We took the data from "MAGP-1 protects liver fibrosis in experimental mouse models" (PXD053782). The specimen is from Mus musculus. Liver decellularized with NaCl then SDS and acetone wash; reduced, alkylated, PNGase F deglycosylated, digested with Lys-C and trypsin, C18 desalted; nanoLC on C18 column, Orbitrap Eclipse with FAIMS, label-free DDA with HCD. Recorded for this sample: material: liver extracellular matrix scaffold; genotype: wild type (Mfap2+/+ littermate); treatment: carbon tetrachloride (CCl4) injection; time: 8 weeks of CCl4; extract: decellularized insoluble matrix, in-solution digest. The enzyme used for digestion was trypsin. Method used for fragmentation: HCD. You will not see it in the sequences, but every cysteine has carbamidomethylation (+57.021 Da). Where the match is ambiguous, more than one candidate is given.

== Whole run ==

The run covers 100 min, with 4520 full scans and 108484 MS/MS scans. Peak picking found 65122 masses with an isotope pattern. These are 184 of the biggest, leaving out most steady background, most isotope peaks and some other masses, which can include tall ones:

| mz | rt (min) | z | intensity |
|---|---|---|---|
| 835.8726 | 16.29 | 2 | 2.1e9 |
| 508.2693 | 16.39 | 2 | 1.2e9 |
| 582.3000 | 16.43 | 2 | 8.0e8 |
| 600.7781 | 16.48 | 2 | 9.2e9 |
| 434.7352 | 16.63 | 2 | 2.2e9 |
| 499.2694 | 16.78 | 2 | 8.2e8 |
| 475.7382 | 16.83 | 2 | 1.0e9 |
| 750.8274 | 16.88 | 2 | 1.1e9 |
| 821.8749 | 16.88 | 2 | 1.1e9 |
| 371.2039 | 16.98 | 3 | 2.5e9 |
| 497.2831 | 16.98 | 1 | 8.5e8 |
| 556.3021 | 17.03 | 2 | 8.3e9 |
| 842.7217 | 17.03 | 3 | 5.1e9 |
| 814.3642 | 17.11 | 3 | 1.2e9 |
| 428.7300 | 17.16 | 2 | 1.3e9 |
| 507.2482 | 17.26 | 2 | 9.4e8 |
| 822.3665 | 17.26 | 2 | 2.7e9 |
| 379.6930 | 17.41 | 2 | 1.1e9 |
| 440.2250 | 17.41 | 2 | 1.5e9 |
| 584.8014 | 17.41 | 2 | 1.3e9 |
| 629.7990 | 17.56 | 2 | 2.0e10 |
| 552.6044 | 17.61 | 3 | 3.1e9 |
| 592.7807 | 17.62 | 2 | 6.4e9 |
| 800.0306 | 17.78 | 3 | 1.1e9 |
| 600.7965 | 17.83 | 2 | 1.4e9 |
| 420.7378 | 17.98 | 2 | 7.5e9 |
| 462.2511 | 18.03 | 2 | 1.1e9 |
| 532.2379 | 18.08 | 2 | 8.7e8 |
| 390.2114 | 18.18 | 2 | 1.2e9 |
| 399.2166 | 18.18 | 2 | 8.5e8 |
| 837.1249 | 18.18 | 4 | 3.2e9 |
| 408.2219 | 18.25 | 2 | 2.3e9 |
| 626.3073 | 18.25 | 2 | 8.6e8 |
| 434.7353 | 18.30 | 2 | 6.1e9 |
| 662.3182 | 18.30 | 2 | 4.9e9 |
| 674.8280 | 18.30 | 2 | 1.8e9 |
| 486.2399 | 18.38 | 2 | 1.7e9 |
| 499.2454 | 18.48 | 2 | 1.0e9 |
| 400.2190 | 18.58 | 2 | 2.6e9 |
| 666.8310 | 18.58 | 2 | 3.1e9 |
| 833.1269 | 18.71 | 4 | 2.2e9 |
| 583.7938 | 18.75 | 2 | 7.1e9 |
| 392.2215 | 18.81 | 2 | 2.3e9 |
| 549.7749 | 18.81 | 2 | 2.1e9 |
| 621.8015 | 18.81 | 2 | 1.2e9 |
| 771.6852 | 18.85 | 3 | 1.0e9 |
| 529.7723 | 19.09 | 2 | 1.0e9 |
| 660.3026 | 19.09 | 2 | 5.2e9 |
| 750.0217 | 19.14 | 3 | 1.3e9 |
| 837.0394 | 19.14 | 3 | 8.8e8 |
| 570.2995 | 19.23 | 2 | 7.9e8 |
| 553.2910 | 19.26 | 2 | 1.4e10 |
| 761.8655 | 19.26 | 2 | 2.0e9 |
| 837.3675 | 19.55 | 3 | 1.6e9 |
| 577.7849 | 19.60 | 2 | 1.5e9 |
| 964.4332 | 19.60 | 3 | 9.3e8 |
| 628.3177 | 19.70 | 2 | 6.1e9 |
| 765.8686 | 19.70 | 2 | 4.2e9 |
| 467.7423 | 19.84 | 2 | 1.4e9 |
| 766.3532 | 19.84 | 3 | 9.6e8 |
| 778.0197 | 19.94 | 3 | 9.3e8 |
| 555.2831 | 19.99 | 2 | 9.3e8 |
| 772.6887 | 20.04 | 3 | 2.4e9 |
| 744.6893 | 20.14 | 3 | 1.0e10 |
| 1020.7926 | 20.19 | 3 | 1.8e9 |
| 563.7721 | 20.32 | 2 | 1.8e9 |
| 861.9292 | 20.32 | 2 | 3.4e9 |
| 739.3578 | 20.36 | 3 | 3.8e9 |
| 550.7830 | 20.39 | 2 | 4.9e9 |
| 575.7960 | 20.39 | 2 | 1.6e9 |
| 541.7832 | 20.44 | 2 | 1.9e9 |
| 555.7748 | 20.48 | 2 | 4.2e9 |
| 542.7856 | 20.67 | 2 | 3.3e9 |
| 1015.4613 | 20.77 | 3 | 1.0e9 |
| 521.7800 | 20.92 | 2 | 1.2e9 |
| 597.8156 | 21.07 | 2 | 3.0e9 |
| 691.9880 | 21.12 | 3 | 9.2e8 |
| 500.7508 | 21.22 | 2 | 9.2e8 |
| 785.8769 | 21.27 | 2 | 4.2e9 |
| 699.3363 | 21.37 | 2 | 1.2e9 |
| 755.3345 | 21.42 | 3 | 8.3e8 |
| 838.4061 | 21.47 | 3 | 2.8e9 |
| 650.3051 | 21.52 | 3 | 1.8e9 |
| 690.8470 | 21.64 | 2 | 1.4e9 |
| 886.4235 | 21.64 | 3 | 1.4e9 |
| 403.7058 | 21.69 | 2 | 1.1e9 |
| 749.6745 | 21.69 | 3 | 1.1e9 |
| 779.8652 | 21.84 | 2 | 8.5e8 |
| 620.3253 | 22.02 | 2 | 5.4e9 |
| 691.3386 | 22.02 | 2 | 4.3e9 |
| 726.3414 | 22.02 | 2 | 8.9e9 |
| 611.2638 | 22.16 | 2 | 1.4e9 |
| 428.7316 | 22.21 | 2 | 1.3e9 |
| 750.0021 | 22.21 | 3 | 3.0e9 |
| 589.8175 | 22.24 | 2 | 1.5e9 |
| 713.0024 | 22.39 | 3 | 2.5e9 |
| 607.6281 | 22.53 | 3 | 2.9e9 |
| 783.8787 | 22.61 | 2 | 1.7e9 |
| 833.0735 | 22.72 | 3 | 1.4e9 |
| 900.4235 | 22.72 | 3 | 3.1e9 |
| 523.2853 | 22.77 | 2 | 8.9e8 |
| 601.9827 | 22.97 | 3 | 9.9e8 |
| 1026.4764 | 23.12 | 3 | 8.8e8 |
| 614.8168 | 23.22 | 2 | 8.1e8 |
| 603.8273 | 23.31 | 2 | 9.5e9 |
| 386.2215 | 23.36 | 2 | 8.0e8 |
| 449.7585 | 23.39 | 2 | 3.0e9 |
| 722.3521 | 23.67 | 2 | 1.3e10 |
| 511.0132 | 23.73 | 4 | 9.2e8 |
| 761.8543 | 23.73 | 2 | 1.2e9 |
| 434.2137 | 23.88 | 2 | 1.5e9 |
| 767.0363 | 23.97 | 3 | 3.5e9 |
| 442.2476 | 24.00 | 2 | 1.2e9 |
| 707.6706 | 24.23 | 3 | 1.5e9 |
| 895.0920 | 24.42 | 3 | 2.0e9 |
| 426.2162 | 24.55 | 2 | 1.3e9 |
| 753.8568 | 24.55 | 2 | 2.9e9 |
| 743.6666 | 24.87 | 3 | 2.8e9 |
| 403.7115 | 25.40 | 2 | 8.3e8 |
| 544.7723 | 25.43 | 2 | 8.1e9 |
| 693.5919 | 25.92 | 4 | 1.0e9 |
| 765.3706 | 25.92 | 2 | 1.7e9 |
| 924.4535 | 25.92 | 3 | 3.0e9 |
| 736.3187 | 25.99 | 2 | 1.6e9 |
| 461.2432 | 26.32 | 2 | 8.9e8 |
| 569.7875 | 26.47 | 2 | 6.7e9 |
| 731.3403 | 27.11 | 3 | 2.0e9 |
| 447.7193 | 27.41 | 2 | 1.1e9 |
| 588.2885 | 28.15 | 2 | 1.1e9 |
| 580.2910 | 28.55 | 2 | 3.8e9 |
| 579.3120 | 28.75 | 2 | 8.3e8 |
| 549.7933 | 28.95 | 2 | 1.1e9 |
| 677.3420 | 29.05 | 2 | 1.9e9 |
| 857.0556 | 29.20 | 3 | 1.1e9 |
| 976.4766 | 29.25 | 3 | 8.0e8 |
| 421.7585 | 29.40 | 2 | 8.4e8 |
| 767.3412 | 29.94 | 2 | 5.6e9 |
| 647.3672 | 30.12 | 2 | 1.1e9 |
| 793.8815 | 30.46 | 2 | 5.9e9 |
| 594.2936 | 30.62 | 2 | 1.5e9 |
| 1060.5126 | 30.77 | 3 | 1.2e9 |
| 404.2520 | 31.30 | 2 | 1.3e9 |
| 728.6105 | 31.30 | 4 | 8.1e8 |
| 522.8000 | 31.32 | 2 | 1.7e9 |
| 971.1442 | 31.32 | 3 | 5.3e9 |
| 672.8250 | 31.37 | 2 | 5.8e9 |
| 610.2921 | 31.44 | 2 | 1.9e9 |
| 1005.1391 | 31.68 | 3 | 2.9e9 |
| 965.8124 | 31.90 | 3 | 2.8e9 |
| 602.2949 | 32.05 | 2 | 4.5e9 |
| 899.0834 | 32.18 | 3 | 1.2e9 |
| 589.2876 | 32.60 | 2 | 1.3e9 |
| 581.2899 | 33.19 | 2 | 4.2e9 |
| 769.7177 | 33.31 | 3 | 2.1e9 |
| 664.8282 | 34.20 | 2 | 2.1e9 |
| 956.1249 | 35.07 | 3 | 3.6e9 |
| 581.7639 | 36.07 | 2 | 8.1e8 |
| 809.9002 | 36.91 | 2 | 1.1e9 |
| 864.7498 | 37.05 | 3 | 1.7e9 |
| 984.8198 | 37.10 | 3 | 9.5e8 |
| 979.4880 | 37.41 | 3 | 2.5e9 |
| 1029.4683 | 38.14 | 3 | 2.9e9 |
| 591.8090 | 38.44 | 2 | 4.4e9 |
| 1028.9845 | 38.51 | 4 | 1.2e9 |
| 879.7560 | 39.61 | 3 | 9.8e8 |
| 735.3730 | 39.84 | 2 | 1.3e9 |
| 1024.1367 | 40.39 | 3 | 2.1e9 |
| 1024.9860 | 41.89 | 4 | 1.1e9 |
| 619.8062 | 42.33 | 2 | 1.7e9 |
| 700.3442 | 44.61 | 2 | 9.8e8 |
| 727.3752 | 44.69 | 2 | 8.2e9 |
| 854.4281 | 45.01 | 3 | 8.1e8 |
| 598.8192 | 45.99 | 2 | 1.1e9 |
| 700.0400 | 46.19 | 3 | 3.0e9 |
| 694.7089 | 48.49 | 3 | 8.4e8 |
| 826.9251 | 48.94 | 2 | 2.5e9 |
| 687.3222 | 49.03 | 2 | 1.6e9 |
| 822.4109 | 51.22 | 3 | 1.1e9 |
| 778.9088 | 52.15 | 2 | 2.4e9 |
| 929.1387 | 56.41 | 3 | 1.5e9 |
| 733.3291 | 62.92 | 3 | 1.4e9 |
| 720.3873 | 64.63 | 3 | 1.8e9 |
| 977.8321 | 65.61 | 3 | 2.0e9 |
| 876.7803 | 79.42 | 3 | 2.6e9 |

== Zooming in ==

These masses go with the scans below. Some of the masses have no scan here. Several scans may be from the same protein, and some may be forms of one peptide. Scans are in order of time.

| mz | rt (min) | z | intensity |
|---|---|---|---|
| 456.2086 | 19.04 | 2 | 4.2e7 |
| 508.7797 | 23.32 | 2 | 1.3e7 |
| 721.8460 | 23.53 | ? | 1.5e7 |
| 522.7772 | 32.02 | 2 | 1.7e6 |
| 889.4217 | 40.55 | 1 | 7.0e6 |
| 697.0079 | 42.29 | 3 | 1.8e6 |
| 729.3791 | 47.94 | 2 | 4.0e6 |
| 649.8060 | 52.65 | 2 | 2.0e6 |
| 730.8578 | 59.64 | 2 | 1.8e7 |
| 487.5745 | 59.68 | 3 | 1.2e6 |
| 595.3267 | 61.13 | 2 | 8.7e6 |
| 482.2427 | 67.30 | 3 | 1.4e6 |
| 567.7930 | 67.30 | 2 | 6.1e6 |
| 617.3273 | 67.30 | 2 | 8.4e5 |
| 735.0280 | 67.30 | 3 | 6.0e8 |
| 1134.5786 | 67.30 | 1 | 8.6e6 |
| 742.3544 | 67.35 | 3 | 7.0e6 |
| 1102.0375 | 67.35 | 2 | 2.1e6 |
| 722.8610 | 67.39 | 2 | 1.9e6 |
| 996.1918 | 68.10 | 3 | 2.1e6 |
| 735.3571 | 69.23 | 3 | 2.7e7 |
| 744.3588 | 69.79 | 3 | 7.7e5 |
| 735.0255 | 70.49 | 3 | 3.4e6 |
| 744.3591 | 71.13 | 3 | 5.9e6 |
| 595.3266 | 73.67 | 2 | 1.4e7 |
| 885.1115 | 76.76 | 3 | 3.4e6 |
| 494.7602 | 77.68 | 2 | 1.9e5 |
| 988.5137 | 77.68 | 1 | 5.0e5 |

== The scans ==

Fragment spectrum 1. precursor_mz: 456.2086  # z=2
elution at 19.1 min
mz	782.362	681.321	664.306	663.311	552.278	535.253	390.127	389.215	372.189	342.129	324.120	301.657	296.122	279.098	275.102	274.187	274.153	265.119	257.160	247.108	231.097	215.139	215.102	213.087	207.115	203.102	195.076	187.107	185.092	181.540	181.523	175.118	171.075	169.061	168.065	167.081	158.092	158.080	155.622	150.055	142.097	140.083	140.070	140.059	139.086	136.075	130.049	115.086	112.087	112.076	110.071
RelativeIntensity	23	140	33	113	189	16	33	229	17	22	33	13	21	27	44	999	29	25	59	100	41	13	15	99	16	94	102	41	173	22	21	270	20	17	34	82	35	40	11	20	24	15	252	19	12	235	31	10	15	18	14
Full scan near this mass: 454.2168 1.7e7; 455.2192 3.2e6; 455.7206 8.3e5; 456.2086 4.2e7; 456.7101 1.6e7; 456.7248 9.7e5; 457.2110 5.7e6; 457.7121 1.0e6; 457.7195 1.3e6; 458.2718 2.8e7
Peak identities: 112.087: imm(R-17); 136.075: imm(Y); 158.092: y1-17; 175.118: y1; 187.107: int. DV-28; 203.102: a2; 213.087: b2-18; 215.102: int. DV; 231.097: b2; 257.160: y2-17; 274.187: y2; 279.098: int. YD; 342.129: b3-18; 372.189: y3-17; 389.215: y3; 535.253: y4-17; 552.278: y4; 663.311: y5-18; 681.321: y5; 782.362: y6
Possible peptides: {"ETEYDVR": "very strong"}

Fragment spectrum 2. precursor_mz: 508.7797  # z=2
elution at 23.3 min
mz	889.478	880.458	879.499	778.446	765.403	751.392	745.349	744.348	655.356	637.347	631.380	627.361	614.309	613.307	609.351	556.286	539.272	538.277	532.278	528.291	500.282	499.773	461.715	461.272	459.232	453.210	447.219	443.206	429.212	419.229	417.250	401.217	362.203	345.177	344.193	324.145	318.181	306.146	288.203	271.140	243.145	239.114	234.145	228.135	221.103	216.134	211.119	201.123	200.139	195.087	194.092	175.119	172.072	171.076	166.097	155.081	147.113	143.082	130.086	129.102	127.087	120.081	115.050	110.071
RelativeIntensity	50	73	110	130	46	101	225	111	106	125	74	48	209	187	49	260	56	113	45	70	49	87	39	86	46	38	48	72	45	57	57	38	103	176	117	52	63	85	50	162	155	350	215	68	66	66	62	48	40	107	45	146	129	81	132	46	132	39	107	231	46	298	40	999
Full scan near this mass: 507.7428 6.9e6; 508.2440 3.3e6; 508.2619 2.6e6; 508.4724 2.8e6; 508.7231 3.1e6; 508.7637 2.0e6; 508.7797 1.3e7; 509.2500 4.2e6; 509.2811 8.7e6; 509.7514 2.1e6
Peak identities: 110.071: imm(H); 120.081: imm(F); 129.102: y1-18; 130.086: y1-17; 147.113: y1; 200.139: int. VQ-28; 211.119: a2; 216.134: y2-18; 221.103: b2-18; 228.135: int. VQ; 234.145: y2; 239.114: b2; 306.146: int. TFG; 318.181: int. FGL; 344.193: y3-18; 345.177: y3-17; 362.203: y3; 417.250: int. FGLV; 419.229: int. TFGL; 443.206: b4; 461.272: y4; 499.773: precursor-18^2+; 528.291: a5; 538.277: b5-18; 556.286: b5; 627.361: a6; 631.380: y6; 637.347: b6-18; 655.356: b6; 765.403: b7-18; 778.446: y7; 879.499: y8
Possible peptides: {"HTFGLVQSK": "very strong"}

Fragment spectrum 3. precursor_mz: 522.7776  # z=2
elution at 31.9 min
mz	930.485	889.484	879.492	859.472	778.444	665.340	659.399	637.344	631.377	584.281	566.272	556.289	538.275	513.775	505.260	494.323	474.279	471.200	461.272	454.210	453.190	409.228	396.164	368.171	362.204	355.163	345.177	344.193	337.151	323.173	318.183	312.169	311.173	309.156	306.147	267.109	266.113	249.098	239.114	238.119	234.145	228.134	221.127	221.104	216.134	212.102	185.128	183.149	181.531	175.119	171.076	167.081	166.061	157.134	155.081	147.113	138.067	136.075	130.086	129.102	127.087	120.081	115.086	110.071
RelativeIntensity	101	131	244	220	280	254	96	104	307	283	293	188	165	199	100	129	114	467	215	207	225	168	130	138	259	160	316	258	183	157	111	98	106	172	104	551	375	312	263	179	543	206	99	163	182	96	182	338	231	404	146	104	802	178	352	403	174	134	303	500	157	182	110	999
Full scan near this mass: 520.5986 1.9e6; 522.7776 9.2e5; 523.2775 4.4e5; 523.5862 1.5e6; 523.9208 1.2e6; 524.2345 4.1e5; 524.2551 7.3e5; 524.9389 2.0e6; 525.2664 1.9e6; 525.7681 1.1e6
Relative to scan 2, this peptide measures about 28.00 Da heavier. The peaks in common include that scan's y1, y2, y3, y4, y6, y7 and y8. Moved by the same mass: scan 2's b2 to 267.109, b4 to 471.200, b5 to 584.281.
Peak identities: 110.071: imm(H); 120.081: imm(F); 129.102: y1-18; 130.086: y1-17; 138.067: a1; 147.113: y1; 166.061: b1; 216.134: y2-18; 228.134: int. VQ; 234.145: y2; 239.114: a2; 249.098: b2-18; 267.109: b2; 306.147: int. TFG; 318.183: int. FGL; 344.193: y3-18; 345.177: y3-17; 362.204: y3; 396.164: b3-18; 453.190: b4-18; 461.272: y4; 471.200: b4; 513.775: precursor-18^2+; 556.289: a5; 566.272: b5-18; 584.281: b5; 631.377: y6; 665.340: b6-18; 778.444: y7; 879.492: y8
Possible peptides: {"(fo)-HTFGLVQSK": "strong"}

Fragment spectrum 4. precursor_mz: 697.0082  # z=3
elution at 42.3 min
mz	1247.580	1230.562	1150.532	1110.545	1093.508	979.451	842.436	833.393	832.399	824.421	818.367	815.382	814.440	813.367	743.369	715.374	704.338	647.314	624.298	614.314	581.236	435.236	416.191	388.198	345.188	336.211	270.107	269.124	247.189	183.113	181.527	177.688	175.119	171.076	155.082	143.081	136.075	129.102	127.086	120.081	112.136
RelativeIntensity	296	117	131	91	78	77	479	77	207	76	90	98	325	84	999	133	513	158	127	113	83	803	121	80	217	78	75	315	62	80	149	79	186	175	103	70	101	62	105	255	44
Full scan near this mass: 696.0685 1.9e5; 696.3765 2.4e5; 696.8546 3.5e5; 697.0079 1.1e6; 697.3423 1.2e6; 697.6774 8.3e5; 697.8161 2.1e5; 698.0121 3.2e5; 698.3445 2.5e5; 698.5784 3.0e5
Peak identities: 120.081: imm(F); 127.086: int. PG-28; 136.075: imm(Y); 155.082: int. PG; 175.119: y1; 269.124: b2-17; 270.107: int. GPD; 416.191: int. PGNF; 435.236: y3; 624.298: y11^2+; 647.314: y5; 704.338: y6; 715.374: a7; 743.369: b7; 814.440: a8; 824.421: b8-18; 832.399: y7; 842.436: b8; 1093.508: y9; 1110.545: b11; 1150.532: y10; 1230.562: y11-17; 1247.580: y11
Possible peptides: {"ERGLGTEVPGNFQGPDPYR": "very strong"}

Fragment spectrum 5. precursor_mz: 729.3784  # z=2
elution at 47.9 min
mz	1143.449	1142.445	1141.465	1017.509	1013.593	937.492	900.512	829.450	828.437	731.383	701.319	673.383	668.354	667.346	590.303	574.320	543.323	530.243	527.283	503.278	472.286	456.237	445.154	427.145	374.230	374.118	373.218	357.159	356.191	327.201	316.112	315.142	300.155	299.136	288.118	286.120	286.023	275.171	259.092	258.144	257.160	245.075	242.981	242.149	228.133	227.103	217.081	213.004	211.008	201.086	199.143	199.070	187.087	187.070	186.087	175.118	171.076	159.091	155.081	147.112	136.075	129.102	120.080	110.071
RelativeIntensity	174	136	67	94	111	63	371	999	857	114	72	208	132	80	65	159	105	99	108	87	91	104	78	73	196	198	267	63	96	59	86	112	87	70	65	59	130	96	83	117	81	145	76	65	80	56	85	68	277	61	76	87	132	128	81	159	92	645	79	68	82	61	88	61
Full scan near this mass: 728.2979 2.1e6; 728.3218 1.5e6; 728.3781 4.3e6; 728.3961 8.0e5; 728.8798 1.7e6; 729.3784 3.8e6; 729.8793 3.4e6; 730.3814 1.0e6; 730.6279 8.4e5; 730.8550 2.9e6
Peak identities: 129.102: y1-18; 147.112: y1; 187.070: b2; 257.160: y2-18; 258.144: y2-17; 275.171: y2; 288.118: a3; 316.112: b3; 427.145: b4-18; 445.154: b4; 503.278: y4; 574.320: y5; 673.383: y6; 900.512: y9; 1013.593: y10
Possible peptides: {"AN(deam)EELAGVVAEVQK": "very strong"}

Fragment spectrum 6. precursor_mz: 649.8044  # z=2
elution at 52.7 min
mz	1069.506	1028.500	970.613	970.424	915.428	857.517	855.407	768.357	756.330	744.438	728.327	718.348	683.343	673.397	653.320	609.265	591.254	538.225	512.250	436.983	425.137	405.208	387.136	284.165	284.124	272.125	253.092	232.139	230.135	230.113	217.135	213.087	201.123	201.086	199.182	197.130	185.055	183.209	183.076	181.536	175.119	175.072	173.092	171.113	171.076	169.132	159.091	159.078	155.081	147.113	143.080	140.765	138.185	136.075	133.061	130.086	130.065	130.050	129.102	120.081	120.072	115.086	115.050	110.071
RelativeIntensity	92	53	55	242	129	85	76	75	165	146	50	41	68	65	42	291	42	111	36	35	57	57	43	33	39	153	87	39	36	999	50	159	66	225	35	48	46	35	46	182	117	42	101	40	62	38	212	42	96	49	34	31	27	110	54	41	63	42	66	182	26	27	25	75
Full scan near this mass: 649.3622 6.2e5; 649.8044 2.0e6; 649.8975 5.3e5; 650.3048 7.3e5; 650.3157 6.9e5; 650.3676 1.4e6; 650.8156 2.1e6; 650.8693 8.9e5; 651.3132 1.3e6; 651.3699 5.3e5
Peak identities: 110.071: imm(H); 115.050: y1-18; 120.081: imm(F); 133.061: y1; 169.132: int. VP-28; 197.130: int. VP; 213.087: y2-17; 230.113: y2; 253.092: b2; 425.137: b4; 538.225: b5; 591.254: b6-18; 609.265: b6; 756.330: b7; 855.407: b8; 970.424: b9; 1028.500: y10-18
Possible peptides: {"DHGDLAFVDVPN": "very strong"}

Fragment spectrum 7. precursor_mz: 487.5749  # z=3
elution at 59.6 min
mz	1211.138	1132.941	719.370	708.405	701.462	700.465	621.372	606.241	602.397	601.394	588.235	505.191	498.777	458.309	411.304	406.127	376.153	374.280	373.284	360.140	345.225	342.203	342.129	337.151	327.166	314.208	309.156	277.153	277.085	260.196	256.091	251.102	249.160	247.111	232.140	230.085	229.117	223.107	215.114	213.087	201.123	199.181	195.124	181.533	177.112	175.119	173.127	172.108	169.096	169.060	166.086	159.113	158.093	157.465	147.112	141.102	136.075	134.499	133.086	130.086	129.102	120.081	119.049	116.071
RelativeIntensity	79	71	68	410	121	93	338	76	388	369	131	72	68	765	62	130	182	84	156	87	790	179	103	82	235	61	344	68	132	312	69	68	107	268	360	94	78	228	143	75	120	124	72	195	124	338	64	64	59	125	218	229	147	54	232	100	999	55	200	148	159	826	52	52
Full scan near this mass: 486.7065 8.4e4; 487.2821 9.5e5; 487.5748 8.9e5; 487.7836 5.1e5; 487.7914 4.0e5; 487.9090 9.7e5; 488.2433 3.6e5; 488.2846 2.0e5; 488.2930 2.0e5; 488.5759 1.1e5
Peak identities: 120.081: imm(F); 136.075: imm(Y); 158.093: y1-17; 175.119: y1; 215.114: y2-17; 223.107: int. SY-28; 232.140: y2; 247.111: b2; 249.160: int. YL-28; 251.102: int. SY; 277.085: int. M(ox)E; 277.153: int. YL; 342.129: int. EET-18; 345.225: y3; 360.140: int. EET; 376.153: b3; 406.127: int. M(ox)EE; 458.309: y4; 505.191: b4; 588.235: b5-18; 606.241: b5; 621.372: y5; 708.405: y6
Possible peptides: {"VM(ox)EETFSYLLGR": "very strong"}

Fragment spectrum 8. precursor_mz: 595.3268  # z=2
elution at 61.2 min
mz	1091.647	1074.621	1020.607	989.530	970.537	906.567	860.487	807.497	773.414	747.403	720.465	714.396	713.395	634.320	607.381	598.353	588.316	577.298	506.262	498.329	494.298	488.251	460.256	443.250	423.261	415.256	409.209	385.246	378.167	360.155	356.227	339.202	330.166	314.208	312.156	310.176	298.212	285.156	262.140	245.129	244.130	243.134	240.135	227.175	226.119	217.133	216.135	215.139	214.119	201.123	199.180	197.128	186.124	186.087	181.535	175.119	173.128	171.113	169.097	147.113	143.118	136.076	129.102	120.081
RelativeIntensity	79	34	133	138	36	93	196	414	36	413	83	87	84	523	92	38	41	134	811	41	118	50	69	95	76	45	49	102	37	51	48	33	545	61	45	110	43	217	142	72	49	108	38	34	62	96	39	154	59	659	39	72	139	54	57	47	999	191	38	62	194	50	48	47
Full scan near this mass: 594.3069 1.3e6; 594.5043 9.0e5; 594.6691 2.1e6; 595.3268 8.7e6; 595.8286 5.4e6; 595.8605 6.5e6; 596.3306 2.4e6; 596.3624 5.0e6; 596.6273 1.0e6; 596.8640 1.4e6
Peak identities: 120.081: imm(F); 129.102: y1-18; 143.118: int. IG-28; 147.113: y1; 169.097: int. AP; 171.113: int. IG; 173.128: a2; 199.180: int. II-28; 201.123: b2; 215.139: int. LE-28; 217.133: int. PF-28; 226.119: int. GAP; 227.175: int. II; 243.134: int. LE; 244.130: y2-18; 245.129: int. PF; 262.140: y2; 312.156: b3-18; 330.166: b3; 339.202: int. IGAP; 360.155: int. PFS(fo); 409.209: y3; 415.256: a4; 443.250: b4; 488.251: y4-18; 506.262: y4; 577.298: y5; 634.320: y6; 747.403: y7; 860.487: y8; 989.530: y9
Possible peptides: {"SLEIIGAPFS(fo)K": "strong"}

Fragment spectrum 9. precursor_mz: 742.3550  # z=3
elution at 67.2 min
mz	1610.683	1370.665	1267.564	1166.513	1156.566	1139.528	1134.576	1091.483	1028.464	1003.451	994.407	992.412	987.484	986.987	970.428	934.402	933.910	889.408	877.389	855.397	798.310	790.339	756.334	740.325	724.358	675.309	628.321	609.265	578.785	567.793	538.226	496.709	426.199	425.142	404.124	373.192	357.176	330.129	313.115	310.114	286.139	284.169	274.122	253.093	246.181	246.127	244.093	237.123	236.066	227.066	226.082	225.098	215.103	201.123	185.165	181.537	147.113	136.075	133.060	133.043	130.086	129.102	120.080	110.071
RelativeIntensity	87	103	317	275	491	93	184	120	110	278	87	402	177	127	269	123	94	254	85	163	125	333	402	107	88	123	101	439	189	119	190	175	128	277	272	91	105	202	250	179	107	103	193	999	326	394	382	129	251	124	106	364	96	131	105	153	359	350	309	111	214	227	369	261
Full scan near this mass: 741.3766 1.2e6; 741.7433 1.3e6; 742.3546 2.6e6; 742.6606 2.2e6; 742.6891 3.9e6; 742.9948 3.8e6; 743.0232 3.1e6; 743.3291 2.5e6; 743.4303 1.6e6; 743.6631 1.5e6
Against scan 6, the neutral mass is about 926.45 Da heavier. Recurring here: scan 6's b2, b4, b5, b6, b7, b8 and b9. Moved by the same mass: that scan's y2 to 1156.566 (y10 here).
Peak identities: 110.071: imm(H); 120.080: imm(F); 129.102: y1-18; 130.086: y1-17; 147.113: y1; 215.103: int. VD; 225.098: a2; 246.181: y2; 253.093: b2; 286.139: int. GDL; 310.114: b3; 357.176: int. GDLA; 425.142: b4; 426.199: int. DVPN; 538.226: b5; 578.785: y10^2+; 609.265: b6; 628.321: y11^2+; 756.334: b7; 855.397: b8; 933.910: b17^2+; 970.428: b9; 986.987: y18^2+; 987.484: y18^2+ iso1; 1139.528: y10-17; 1156.566: y10; 1370.665: y12
Possible peptides: {"DHGDLAFVDVPNDSSFQIVK and a sodium ion in place of a proton (+21.982 Da), position not fixed by the fragments": "strong"}

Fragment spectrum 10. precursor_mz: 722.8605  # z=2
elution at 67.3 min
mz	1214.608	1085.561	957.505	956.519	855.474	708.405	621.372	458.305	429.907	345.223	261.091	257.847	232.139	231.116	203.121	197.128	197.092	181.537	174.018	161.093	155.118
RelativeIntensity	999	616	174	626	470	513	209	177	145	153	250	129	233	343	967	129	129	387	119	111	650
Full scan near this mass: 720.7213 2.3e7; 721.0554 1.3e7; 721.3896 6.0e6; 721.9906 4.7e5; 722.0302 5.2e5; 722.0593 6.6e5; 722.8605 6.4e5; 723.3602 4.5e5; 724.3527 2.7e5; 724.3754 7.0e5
Against scan 7, the neutral mass is about 16.00 Da lighter. Recurring here: that scan's y2, y3, y4, y5 and y6. Moved by the same mass: scan 7's b2 to 231.116.
Peak identities: 203.121: a2; 231.116: b2; 232.139: y2; 261.091: int. ME; 345.223: y3; 458.305: y4; 621.372: y5; 708.405: y6; 855.474: y7; 956.519: y8; 1085.561: y9; 1214.608: y10
Possible peptides: {"VMEETFSYLLGR": "very strong"}

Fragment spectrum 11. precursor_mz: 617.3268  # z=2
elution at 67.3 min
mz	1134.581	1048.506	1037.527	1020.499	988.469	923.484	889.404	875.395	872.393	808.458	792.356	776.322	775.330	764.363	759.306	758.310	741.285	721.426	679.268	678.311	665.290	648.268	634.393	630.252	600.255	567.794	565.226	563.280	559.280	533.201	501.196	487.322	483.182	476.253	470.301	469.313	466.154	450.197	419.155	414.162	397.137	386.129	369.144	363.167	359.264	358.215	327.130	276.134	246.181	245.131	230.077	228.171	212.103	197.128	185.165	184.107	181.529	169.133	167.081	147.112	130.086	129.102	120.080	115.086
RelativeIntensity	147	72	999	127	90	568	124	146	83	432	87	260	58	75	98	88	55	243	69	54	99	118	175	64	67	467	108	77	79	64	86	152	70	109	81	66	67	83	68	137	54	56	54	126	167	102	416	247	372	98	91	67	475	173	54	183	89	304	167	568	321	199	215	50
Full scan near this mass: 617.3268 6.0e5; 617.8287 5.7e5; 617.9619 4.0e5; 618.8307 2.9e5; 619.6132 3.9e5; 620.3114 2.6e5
Peak identities: 120.080: imm(F); 129.102: y1-18; 130.086: y1-17; 147.112: y1; 169.133: a2; 184.107: int. PN-28; 197.128: b2; 212.103: int. PN; 228.171: y2-18; 230.077: int. ND; 246.181: y2; 276.134: int. FQ; 327.130: int. PND; 359.264: y3; 363.167: int. SFQ; 414.162: int. PNDS; 450.197: int. SSFQ; 469.313: y4-18; 470.301: y4-17; 476.253: int. SFQI; 487.322: y4; 501.196: int. PNDSS; 559.280: y10-17^2+; 567.794: y10^2+; 634.393: y5; 721.426: y6; 808.458: y7; 875.395: b8; 923.484: y8; 988.469: b9; 1020.499: y9-17; 1037.527: y9; 1134.581: y10
Possible peptides: {"VPNDSSFQIVK": "very strong"}

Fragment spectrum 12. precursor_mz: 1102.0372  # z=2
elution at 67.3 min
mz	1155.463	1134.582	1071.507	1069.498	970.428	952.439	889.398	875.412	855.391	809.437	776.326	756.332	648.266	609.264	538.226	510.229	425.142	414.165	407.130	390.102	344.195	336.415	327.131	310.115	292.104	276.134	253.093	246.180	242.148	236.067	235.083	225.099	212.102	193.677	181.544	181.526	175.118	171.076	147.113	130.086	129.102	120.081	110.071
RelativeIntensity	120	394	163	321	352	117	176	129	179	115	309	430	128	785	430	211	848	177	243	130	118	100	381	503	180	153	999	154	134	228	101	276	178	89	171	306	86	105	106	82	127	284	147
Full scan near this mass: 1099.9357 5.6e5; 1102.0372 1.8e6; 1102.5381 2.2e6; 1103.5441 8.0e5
Against scan 9, this peptide measures about 21.98 Da lighter. Recurring here: that scan's b3, b4, b5, b6, b7, b9, y1 and y2. Moved by the same mass: scan 9's y10 to 1134.582.
Peak identities: 110.071: imm(H); 120.081: imm(F); 129.102: y1-18; 130.086: y1-17; 147.113: y1; 212.102: int. PN; 225.099: a2; 235.083: b2-18; 242.148: int. QI; 246.180: y2; 253.093: b2; 276.134: int. FQ; 292.104: b3-18; 310.115: b3; 327.131: int. PND; 407.130: b4-18; 414.165: int. PNDS; 425.142: b4; 510.229: a5; 538.226: b5; 609.264: b6; 648.266: int. PNDSSF; 756.332: b7; 970.428: b9; 1069.498: b10; 1134.582: y10
Possible peptides: {"DHGDLAFVDVPNDSSFQIVK": "very strong"}

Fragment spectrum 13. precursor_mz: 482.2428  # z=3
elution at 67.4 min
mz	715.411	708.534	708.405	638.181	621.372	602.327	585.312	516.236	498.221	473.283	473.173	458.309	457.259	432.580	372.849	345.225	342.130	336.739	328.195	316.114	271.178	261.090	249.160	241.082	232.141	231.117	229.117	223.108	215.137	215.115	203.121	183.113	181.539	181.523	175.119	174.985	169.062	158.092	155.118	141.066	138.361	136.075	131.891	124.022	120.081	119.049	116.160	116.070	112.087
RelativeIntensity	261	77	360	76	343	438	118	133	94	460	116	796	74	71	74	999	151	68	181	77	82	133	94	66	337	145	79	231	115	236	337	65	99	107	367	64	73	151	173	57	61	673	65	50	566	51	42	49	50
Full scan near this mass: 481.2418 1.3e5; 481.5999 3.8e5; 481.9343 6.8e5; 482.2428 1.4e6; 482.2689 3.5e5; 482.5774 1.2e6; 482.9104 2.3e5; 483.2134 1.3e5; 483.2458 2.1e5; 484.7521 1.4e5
Same neutral mass as scan 10, at another charge and at about the same time. Recurring here: that scan's b2, y2, y3, y4, y5 and y6.
Peak identities: 112.087: imm(R-17); 120.081: imm(F); 136.075: imm(Y); 158.092: y1-17; 175.119: y1; 203.121: a2; 215.115: y2-17; 231.117: b2; 232.141: y2; 261.090: int. ME; 328.195: y3-17; 345.225: y3; 458.309: y4; 621.372: y5; 708.405: y6
Possible peptides: {"VMEETFSYLLGR": "very strong"}

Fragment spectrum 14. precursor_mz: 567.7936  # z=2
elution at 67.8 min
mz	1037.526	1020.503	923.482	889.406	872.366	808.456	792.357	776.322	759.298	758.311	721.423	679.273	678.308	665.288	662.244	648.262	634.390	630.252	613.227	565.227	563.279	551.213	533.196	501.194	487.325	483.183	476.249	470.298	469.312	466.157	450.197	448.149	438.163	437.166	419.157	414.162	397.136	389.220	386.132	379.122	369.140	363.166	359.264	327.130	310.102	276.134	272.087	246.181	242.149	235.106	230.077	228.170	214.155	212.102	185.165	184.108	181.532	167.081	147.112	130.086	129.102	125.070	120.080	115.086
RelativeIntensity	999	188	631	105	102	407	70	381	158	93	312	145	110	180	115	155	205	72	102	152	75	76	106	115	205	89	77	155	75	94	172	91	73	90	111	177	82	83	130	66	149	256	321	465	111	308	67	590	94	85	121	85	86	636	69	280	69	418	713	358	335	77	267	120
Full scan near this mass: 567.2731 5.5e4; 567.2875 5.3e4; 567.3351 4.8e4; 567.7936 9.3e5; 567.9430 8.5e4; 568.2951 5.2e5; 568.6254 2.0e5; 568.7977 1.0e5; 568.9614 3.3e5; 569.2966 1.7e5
Relative to scan 11, the neutral mass is about 99.07 Da lighter. The two peak together, so the shorter may have broken off the longer in the ion source. The peaks in common include that scan's y2, y3, y4, y5, y6, y7, y8 and y9. Shifted by that mass: scan 11's b8 to 776.322 (b7 here), b9 to 889.406 (b8 here).
Peak identities: 120.080: imm(F); 129.102: y1-18; 130.086: y1-17; 147.112: y1; 184.108: a2; 212.102: b2; 214.155: int. QI-28; 228.170: y2-18; 230.077: int. ND; 235.106: int. SF; 242.149: int. QI; 246.181: y2; 276.134: int. FQ; 310.102: b3-17; 327.130: b3; 359.264: y3; 363.166: int. SFQ; 389.220: int. FQI; 397.136: b4-17; 414.162: b4; 437.166: int. DSSF; 450.197: int. SSFQ; 469.312: y4-18; 470.298: y4-17; 476.249: int. SFQI; 483.183: b5-18; 487.325: y4; 501.194: b5; 630.252: b6-18; 634.390: y5; 648.262: b6; 721.423: y6; 758.311: b7-18; 759.298: b7-17; 776.322: b7; 808.456: y7; 889.406: b8; 923.482: y8; 1020.503: y9-17; 1037.526: y9
Possible peptides: {"PNDSSFQIVK": "very strong"}

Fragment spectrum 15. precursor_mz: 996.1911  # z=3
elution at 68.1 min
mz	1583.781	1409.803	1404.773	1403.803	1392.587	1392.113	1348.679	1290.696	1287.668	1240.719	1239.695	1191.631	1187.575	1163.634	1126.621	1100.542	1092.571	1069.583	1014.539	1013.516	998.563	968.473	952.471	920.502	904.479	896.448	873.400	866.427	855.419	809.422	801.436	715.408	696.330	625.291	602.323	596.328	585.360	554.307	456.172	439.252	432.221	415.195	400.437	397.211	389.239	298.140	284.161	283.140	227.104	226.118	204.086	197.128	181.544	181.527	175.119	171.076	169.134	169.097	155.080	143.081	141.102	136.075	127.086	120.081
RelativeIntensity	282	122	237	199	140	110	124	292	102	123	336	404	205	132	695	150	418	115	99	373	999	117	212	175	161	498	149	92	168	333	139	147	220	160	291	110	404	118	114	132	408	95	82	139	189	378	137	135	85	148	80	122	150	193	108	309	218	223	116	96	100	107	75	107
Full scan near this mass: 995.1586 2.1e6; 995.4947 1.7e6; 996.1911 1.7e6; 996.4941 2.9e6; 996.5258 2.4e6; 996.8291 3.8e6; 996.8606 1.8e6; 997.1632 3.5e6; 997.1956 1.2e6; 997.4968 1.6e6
Peak identities: 284.161: int. SPV; 298.140: int. PAE; 389.239: y3; 397.211: int. PAEV; 439.252: int. EPVL; 585.360: y5; 596.328: b12^2+; 696.330: b7; 801.436: y7; 809.422: b8; 896.448: b9; 1013.516: y9; 1092.571: b11; 1100.542: y10; 1163.634: a12; 1187.575: y11; 1191.631: b12; 1290.696: b13; 1403.803: b14; 1583.781: y15
Possible peptides: {"ASALSEHISPVVVIPAEVSSPDSEPVLEK": "strong"}

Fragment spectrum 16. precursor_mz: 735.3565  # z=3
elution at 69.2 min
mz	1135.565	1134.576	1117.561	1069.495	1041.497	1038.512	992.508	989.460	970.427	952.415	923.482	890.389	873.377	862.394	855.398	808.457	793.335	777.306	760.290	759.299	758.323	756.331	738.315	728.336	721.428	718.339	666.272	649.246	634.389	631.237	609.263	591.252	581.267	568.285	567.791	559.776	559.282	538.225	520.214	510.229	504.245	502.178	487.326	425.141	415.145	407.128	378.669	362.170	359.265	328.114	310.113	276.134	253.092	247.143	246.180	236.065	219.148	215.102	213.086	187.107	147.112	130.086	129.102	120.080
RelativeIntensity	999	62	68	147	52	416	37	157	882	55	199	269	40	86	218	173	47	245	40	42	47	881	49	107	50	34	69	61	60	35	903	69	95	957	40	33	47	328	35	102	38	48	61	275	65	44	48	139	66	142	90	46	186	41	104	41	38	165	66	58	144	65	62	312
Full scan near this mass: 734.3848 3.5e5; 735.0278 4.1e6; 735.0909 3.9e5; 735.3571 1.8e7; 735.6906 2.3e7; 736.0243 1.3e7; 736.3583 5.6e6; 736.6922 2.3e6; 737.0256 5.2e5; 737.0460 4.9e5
Against scan 12, this peptide measures about 0.99 Da heavier. Recurring here: scan 12's b4, b5, b6, b7, b9, b10, y1 and y2. Shifted by that mass: scan 12's y10 to 1135.565.
Peak identities: 120.080: imm(F); 129.102: y1-18; 130.086: y1-17; 147.112: y1; 187.107: int. VD-28; 213.086: int. PN(deam); 215.102: int. VD; 219.148: int. FV-28; 246.180: y2; 247.143: int. FV; 253.092: b2; 276.134: int. FQ; 310.113: b3; 328.114: int. PN(deam)D; 359.265: y3; 362.170: int. FVD; 378.669: b7^2+; 407.128: b4-18; 415.145: int. PN(deam)DS; 425.141: b4; 487.326: y4; 502.178: int. PN(deam)DSS; 510.229: a5; 520.214: b5-18; 538.225: b5; 559.282: y10-18^2+; 559.776: y10-17^2+; 568.285: y10^2+; 581.267: a6; 591.252: b6-18; 609.263: b6; 634.389: y5; 649.246: int. PN(deam)DSSF; 721.428: y6; 728.336: a7; 738.315: b7-18; 756.331: b7; 808.457: y7; 855.398: b8; 923.482: y8; 952.415: b9-18; 970.427: b9; 1038.512: y9; 1041.497: a10; 1069.495: b10; 1117.561: y10-18; 1135.565: y10
Possible peptides: {"DHGDLAFVDVPN(deam)DSSFQIVK": "very strong"}

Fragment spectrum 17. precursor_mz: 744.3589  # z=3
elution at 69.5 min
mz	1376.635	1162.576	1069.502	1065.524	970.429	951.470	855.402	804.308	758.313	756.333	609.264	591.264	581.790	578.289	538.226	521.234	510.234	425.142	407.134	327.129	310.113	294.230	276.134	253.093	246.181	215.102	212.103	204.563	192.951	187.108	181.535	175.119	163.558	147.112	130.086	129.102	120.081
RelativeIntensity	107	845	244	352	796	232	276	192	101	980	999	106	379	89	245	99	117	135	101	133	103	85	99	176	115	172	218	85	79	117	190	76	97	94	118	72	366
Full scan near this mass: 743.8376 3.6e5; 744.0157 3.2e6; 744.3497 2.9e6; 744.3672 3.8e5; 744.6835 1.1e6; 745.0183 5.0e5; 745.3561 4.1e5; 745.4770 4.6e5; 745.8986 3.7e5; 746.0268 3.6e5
Peak identities: 120.081: imm(F); 129.102: y1-18; 130.086: y1-17; 147.112: y1; 187.108: int. VD-28; 212.103: int. PN; 215.102: int. VD; 246.181: y2; 253.093: b2; 276.134: int. FQ; 310.113: b3; 327.129: int. PND; 407.134: b4-18; 425.142: b4; 510.234: a5; 538.226: b5; 581.790: y10^2+; 609.264: b6; 756.333: b7; 855.402: b8; 951.470: y8; 970.429: b9; 1065.524: y9; 1069.502: b10; 1162.576: y10
Possible peptides: {"DHGDLAFVDVPNDS(fo)SFQIVK": "weak", "DHGDLAFVDVPNDSS(fo)FQIVK": "weak"}
These differ only in where the modification sits.

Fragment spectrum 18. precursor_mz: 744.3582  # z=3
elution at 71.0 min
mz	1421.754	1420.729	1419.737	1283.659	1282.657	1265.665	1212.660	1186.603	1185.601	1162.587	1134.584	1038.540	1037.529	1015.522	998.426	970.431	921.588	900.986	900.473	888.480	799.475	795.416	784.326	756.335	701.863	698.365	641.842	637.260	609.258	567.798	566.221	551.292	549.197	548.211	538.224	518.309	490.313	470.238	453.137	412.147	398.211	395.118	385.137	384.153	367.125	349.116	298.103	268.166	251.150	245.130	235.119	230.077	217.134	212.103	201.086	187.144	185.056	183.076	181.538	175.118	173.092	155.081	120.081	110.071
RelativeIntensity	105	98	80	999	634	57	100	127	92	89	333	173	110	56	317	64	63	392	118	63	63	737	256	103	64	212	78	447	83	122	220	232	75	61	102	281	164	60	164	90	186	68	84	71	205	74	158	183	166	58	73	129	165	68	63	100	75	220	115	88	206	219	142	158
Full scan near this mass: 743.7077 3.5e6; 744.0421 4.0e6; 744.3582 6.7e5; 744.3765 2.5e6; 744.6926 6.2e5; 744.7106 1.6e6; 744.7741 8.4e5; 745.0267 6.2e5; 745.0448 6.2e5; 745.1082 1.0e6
Peak identities: 110.071: imm(H); 120.081: imm(F); 453.137: b4; 538.224: a5; 548.211: b5-18; 566.221: b5; 567.798: y10^2+; 637.260: b6; 756.335: a7; 784.326: b7; 970.431: a9; 998.426: b9; 1037.529: y9; 1134.584: y10
Possible peptides: {"(fo)-DHGDLAFVDVPNDSSFQIVK": "weak"}

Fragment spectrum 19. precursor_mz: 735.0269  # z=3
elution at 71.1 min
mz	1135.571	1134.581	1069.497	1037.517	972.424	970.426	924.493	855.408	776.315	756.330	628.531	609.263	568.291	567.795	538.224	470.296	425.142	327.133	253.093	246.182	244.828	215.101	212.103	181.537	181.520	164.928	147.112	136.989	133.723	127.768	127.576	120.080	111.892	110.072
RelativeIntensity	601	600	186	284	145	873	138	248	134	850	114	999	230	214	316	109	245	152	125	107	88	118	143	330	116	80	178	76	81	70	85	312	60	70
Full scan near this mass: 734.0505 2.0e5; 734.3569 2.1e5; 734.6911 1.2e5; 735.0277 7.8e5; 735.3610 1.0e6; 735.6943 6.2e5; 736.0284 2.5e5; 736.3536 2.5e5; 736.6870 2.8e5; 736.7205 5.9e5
The same neutral mass as scan 12, in a different charge state, but 4 min later. Recurring here: scan 12's b5, b6, b7, b9, b10, y1, y2 and y10.
Peak identities: 110.072: imm(H); 120.080: imm(F); 147.112: y1; 212.103: int. PN; 215.101: int. VD; 246.182: y2; 253.093: b2; 327.133: int. PND; 425.142: b4; 470.296: y4-17; 538.224: b5; 567.795: y10^2+; 568.291: y10^2+ iso1; 609.263: b6; 756.330: b7; 855.408: b8; 970.426: b9; 1037.517: y9; 1069.497: b10; 1134.581: y10
Possible peptides: {"DHGDLAFVDVPNDSSFQIVK": "very strong"}

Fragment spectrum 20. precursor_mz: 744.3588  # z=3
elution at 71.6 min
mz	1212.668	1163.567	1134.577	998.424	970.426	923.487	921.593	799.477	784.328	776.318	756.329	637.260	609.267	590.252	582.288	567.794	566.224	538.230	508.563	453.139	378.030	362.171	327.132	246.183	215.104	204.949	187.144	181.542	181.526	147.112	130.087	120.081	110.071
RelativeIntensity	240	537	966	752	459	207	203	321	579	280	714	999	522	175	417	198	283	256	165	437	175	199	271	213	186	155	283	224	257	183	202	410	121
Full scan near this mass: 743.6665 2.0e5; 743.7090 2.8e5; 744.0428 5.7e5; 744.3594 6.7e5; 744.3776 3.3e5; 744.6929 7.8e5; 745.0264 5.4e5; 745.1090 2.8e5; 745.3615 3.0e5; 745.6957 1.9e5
Peak identities: 110.071: imm(H); 120.081: imm(F); 130.087: y1-17; 147.112: y1; 215.104: int. VD; 246.183: y2; 327.132: int. PND; 362.171: int. FVD; 453.139: b4; 538.230: a5; 566.224: b5; 567.794: y10^2+; 609.267: a6; 637.260: b6; 756.329: a7; 784.328: b7; 923.487: y8; 970.426: a9; 998.424: b9; 1134.577: y10
Possible peptides: {"(fo)-DHGDLAFVDVPNDSSFQIVK": "weak"}

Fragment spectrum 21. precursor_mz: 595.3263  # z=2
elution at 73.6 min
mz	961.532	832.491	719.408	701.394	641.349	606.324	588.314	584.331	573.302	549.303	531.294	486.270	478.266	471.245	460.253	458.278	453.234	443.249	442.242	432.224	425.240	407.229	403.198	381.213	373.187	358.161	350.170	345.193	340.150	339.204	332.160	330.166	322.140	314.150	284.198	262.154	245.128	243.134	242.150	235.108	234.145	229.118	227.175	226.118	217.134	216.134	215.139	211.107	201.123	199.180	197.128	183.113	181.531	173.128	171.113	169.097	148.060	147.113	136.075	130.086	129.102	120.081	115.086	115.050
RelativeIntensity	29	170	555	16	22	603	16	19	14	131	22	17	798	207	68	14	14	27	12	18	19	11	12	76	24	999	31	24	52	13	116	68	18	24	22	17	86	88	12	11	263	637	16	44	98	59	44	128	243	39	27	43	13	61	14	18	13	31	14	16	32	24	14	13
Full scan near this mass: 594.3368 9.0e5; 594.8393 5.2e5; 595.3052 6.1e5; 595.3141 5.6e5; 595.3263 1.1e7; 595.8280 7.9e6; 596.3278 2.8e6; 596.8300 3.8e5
Peak identities: 120.081: imm(F); 129.102: y1-18; 130.086: y1-17; 147.113: y1; 169.097: int. AP; 171.113: int. IG; 199.180: int. II-28; 201.123: a2; 211.107: b2-18; 215.139: int. LE-28; 216.134: y2-18; 217.134: int. PF-28; 226.118: int. GAP; 227.175: int. II; 229.118: b2; 234.145: y2; 235.108: int. FS; 242.150: int. IGA; 243.134: int. LE; 245.128: int. PF; 284.198: int. IIG; 314.150: int. PFS-18; 330.166: a3; 332.160: int. PFS; 339.204: int. IGAP; 340.150: b3-18; 358.161: b3; 373.187: int. GAPF; 381.213: y3; 403.198: int. APFS; 443.249: a4; 453.234: b4-18; 460.253: y4-18; 471.245: b4; 478.266: y4; 531.294: y5-18; 549.303: y5; 584.331: b5; 588.314: y6-18; 606.324: y6; 641.349: b6; 701.394: y7-18; 719.408: y7; 832.491: y8; 961.532: y9
Possible peptides: {"(fo)-SLEIIGAPFSK": "strong"}

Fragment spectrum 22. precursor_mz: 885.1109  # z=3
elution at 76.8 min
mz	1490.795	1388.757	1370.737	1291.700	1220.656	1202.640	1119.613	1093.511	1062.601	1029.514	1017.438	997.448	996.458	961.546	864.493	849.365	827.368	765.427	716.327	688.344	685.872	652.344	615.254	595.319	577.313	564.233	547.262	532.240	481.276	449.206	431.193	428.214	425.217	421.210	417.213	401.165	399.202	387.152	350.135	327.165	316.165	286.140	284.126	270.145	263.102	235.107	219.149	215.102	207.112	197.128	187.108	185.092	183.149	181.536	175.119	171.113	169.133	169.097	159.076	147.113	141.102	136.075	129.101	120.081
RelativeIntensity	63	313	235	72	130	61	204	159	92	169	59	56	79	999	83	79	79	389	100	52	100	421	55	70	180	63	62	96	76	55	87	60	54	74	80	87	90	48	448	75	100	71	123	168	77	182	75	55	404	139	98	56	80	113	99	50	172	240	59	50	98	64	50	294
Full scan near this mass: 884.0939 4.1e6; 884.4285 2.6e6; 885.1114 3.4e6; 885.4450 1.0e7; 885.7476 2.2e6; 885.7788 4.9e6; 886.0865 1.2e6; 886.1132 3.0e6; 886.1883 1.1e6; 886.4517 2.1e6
Peak identities: 120.081: imm(F); 136.075: imm(Y); 141.102: int. PA-28; 159.076: int. TG; 169.097: int. PA; 169.133: int. PV-28; 171.113: int. GL; 175.119: y1; 187.108: int. DV-28; 197.128: int. PV; 207.112: a2; 215.102: int. DV; 235.107: b2; 263.102: int. FD; 270.145: int. TPA; 284.126: int. DPA; 286.140: int. DGL; 316.165: int. PAF; 327.165: int. PATG; 350.135: b3; 387.152: int. DVDG; 401.165: int. DGLD; 417.213: int. PAFT; 421.210: a4; 425.217: y3; 428.214: int. PATGT; 431.193: b4-18; 449.206: b4; 481.276: y9^2+; 564.233: b5; 577.313: y5-18; 595.319: y5; 652.344: y6; 685.872: y14-18^2+; 716.327: b7-18; 765.427: y7; 849.365: b8; 864.493: y8; 961.546: y9; 1017.438: b10; 1062.601: y10; 1119.613: y11; 1202.640: y12-18; 1220.656: y12; 1291.700: y13; 1370.737: y14-18; 1388.757: y14
Possible peptides: {"SFDVDGLDPAFTPATGTPVLGGLSYR": "very strong"}

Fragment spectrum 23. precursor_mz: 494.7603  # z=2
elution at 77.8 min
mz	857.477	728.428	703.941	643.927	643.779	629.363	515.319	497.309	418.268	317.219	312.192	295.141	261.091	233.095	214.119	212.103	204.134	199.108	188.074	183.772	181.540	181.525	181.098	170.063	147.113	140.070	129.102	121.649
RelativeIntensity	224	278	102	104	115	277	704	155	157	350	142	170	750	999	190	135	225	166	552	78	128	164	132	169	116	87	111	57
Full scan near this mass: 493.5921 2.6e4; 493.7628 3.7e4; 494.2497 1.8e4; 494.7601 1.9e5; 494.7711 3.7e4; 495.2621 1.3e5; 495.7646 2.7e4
Peak identities: 129.102: y1-18; 147.113: y1; 181.098: int. PT-18; 199.108: int. PT; 204.134: y2; 212.103: int. NP; 214.119: int. VN; 233.095: a2; 261.091: b2; 312.192: int. PTL; 317.219: y3; 418.268: y4; 497.309: y5-18; 515.319: y5; 629.363: y6; 728.428: y7; 857.477: y8
Possible peptides: {"MEVNPTLGK": "very strong"}

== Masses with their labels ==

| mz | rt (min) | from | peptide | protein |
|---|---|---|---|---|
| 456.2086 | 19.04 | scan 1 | ETEYDVR | Arg1 |
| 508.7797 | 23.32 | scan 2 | HTFGLVQSK | Tmem205 |
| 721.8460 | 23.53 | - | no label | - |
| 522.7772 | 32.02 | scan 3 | (fo)-HTFGLVQSK | Tmem205 |
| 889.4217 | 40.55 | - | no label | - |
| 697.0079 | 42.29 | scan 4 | ERGLGTEVPGNFQGPDPYR | Tmem205 |
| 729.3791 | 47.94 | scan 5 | AN(deam)EELAGVVAEVQK | Arg1 |
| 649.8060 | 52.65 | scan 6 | DHGDLAFVDVPN | Arg1 |
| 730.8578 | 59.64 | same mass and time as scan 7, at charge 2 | VM(ox)EETFSYLLGR | Arg1 |
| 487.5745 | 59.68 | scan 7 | VM(ox)EETFSYLLGR | Arg1 |
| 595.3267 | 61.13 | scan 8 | SLEIIGAPFS(fo)K | Arg1 |
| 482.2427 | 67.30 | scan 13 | VMEETFSYLLGR | Arg1 |
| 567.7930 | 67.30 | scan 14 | PNDSSFQIVK | Arg1 |
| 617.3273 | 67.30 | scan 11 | VPNDSSFQIVK | Arg1 |
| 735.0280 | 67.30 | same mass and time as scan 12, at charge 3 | DHGDLAFVDVPNDSSFQIVK | Arg1 |
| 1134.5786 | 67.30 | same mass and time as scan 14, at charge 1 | PNDSSFQIVK | Arg1 |
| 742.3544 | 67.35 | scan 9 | DHGDLAFVDVPNDSSFQIVK with a sodium ion in place of a proton (+21.982 Da) (unlocalised) | Arg1 |
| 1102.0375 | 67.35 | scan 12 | DHGDLAFVDVPNDSSFQIVK | Arg1 |
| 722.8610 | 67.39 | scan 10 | VMEETFSYLLGR | Arg1 |
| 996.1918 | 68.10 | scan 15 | ASALSEHISPVVVIPAEVSSPDSEPVLEK | Hip1 |
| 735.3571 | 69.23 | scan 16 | DHGDLAFVDVPN(deam)DSSFQIVK | Arg1 |
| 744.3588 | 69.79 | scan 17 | DHGDLAFVDVPNDS(fo)SFQIVK (site uncertain) | Arg1 |
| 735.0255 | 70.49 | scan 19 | DHGDLAFVDVPNDSSFQIVK | Arg1 |
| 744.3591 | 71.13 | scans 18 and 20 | (fo)-DHGDLAFVDVPNDSSFQIVK (only a guess) | Arg1, if the peptide is right |
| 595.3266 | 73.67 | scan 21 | (fo)-SLEIIGAPFSK | Arg1 |
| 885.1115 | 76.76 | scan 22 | SFDVDGLDPAFTPATGTPVLGGLSYR | Arg1 |
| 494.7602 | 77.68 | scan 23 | MEVNPTLGK | Arg1 |
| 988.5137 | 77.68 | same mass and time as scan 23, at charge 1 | MEVNPTLGK | Arg1 |

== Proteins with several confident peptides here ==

- Scans 1, 5, 6, 7, 8, 9, 10, 11, 12, 13, 14, 16, 17, 19, 21, 22 and 23: 10 peptides of Arginase-1 (Arg1, Q61176). These scans cover residues 7-17, 42-68, 76-89, 211-222, 230-255 and 276-284 of its 323 residues. Scans 18 and 20 may belong here too.
- Scans 2, 3 and 4: 2 peptides of Transmembrane protein 205 (Tmem205, Q91XE8). These scans cover residues 44-52 and 123-141 of its 189 residues.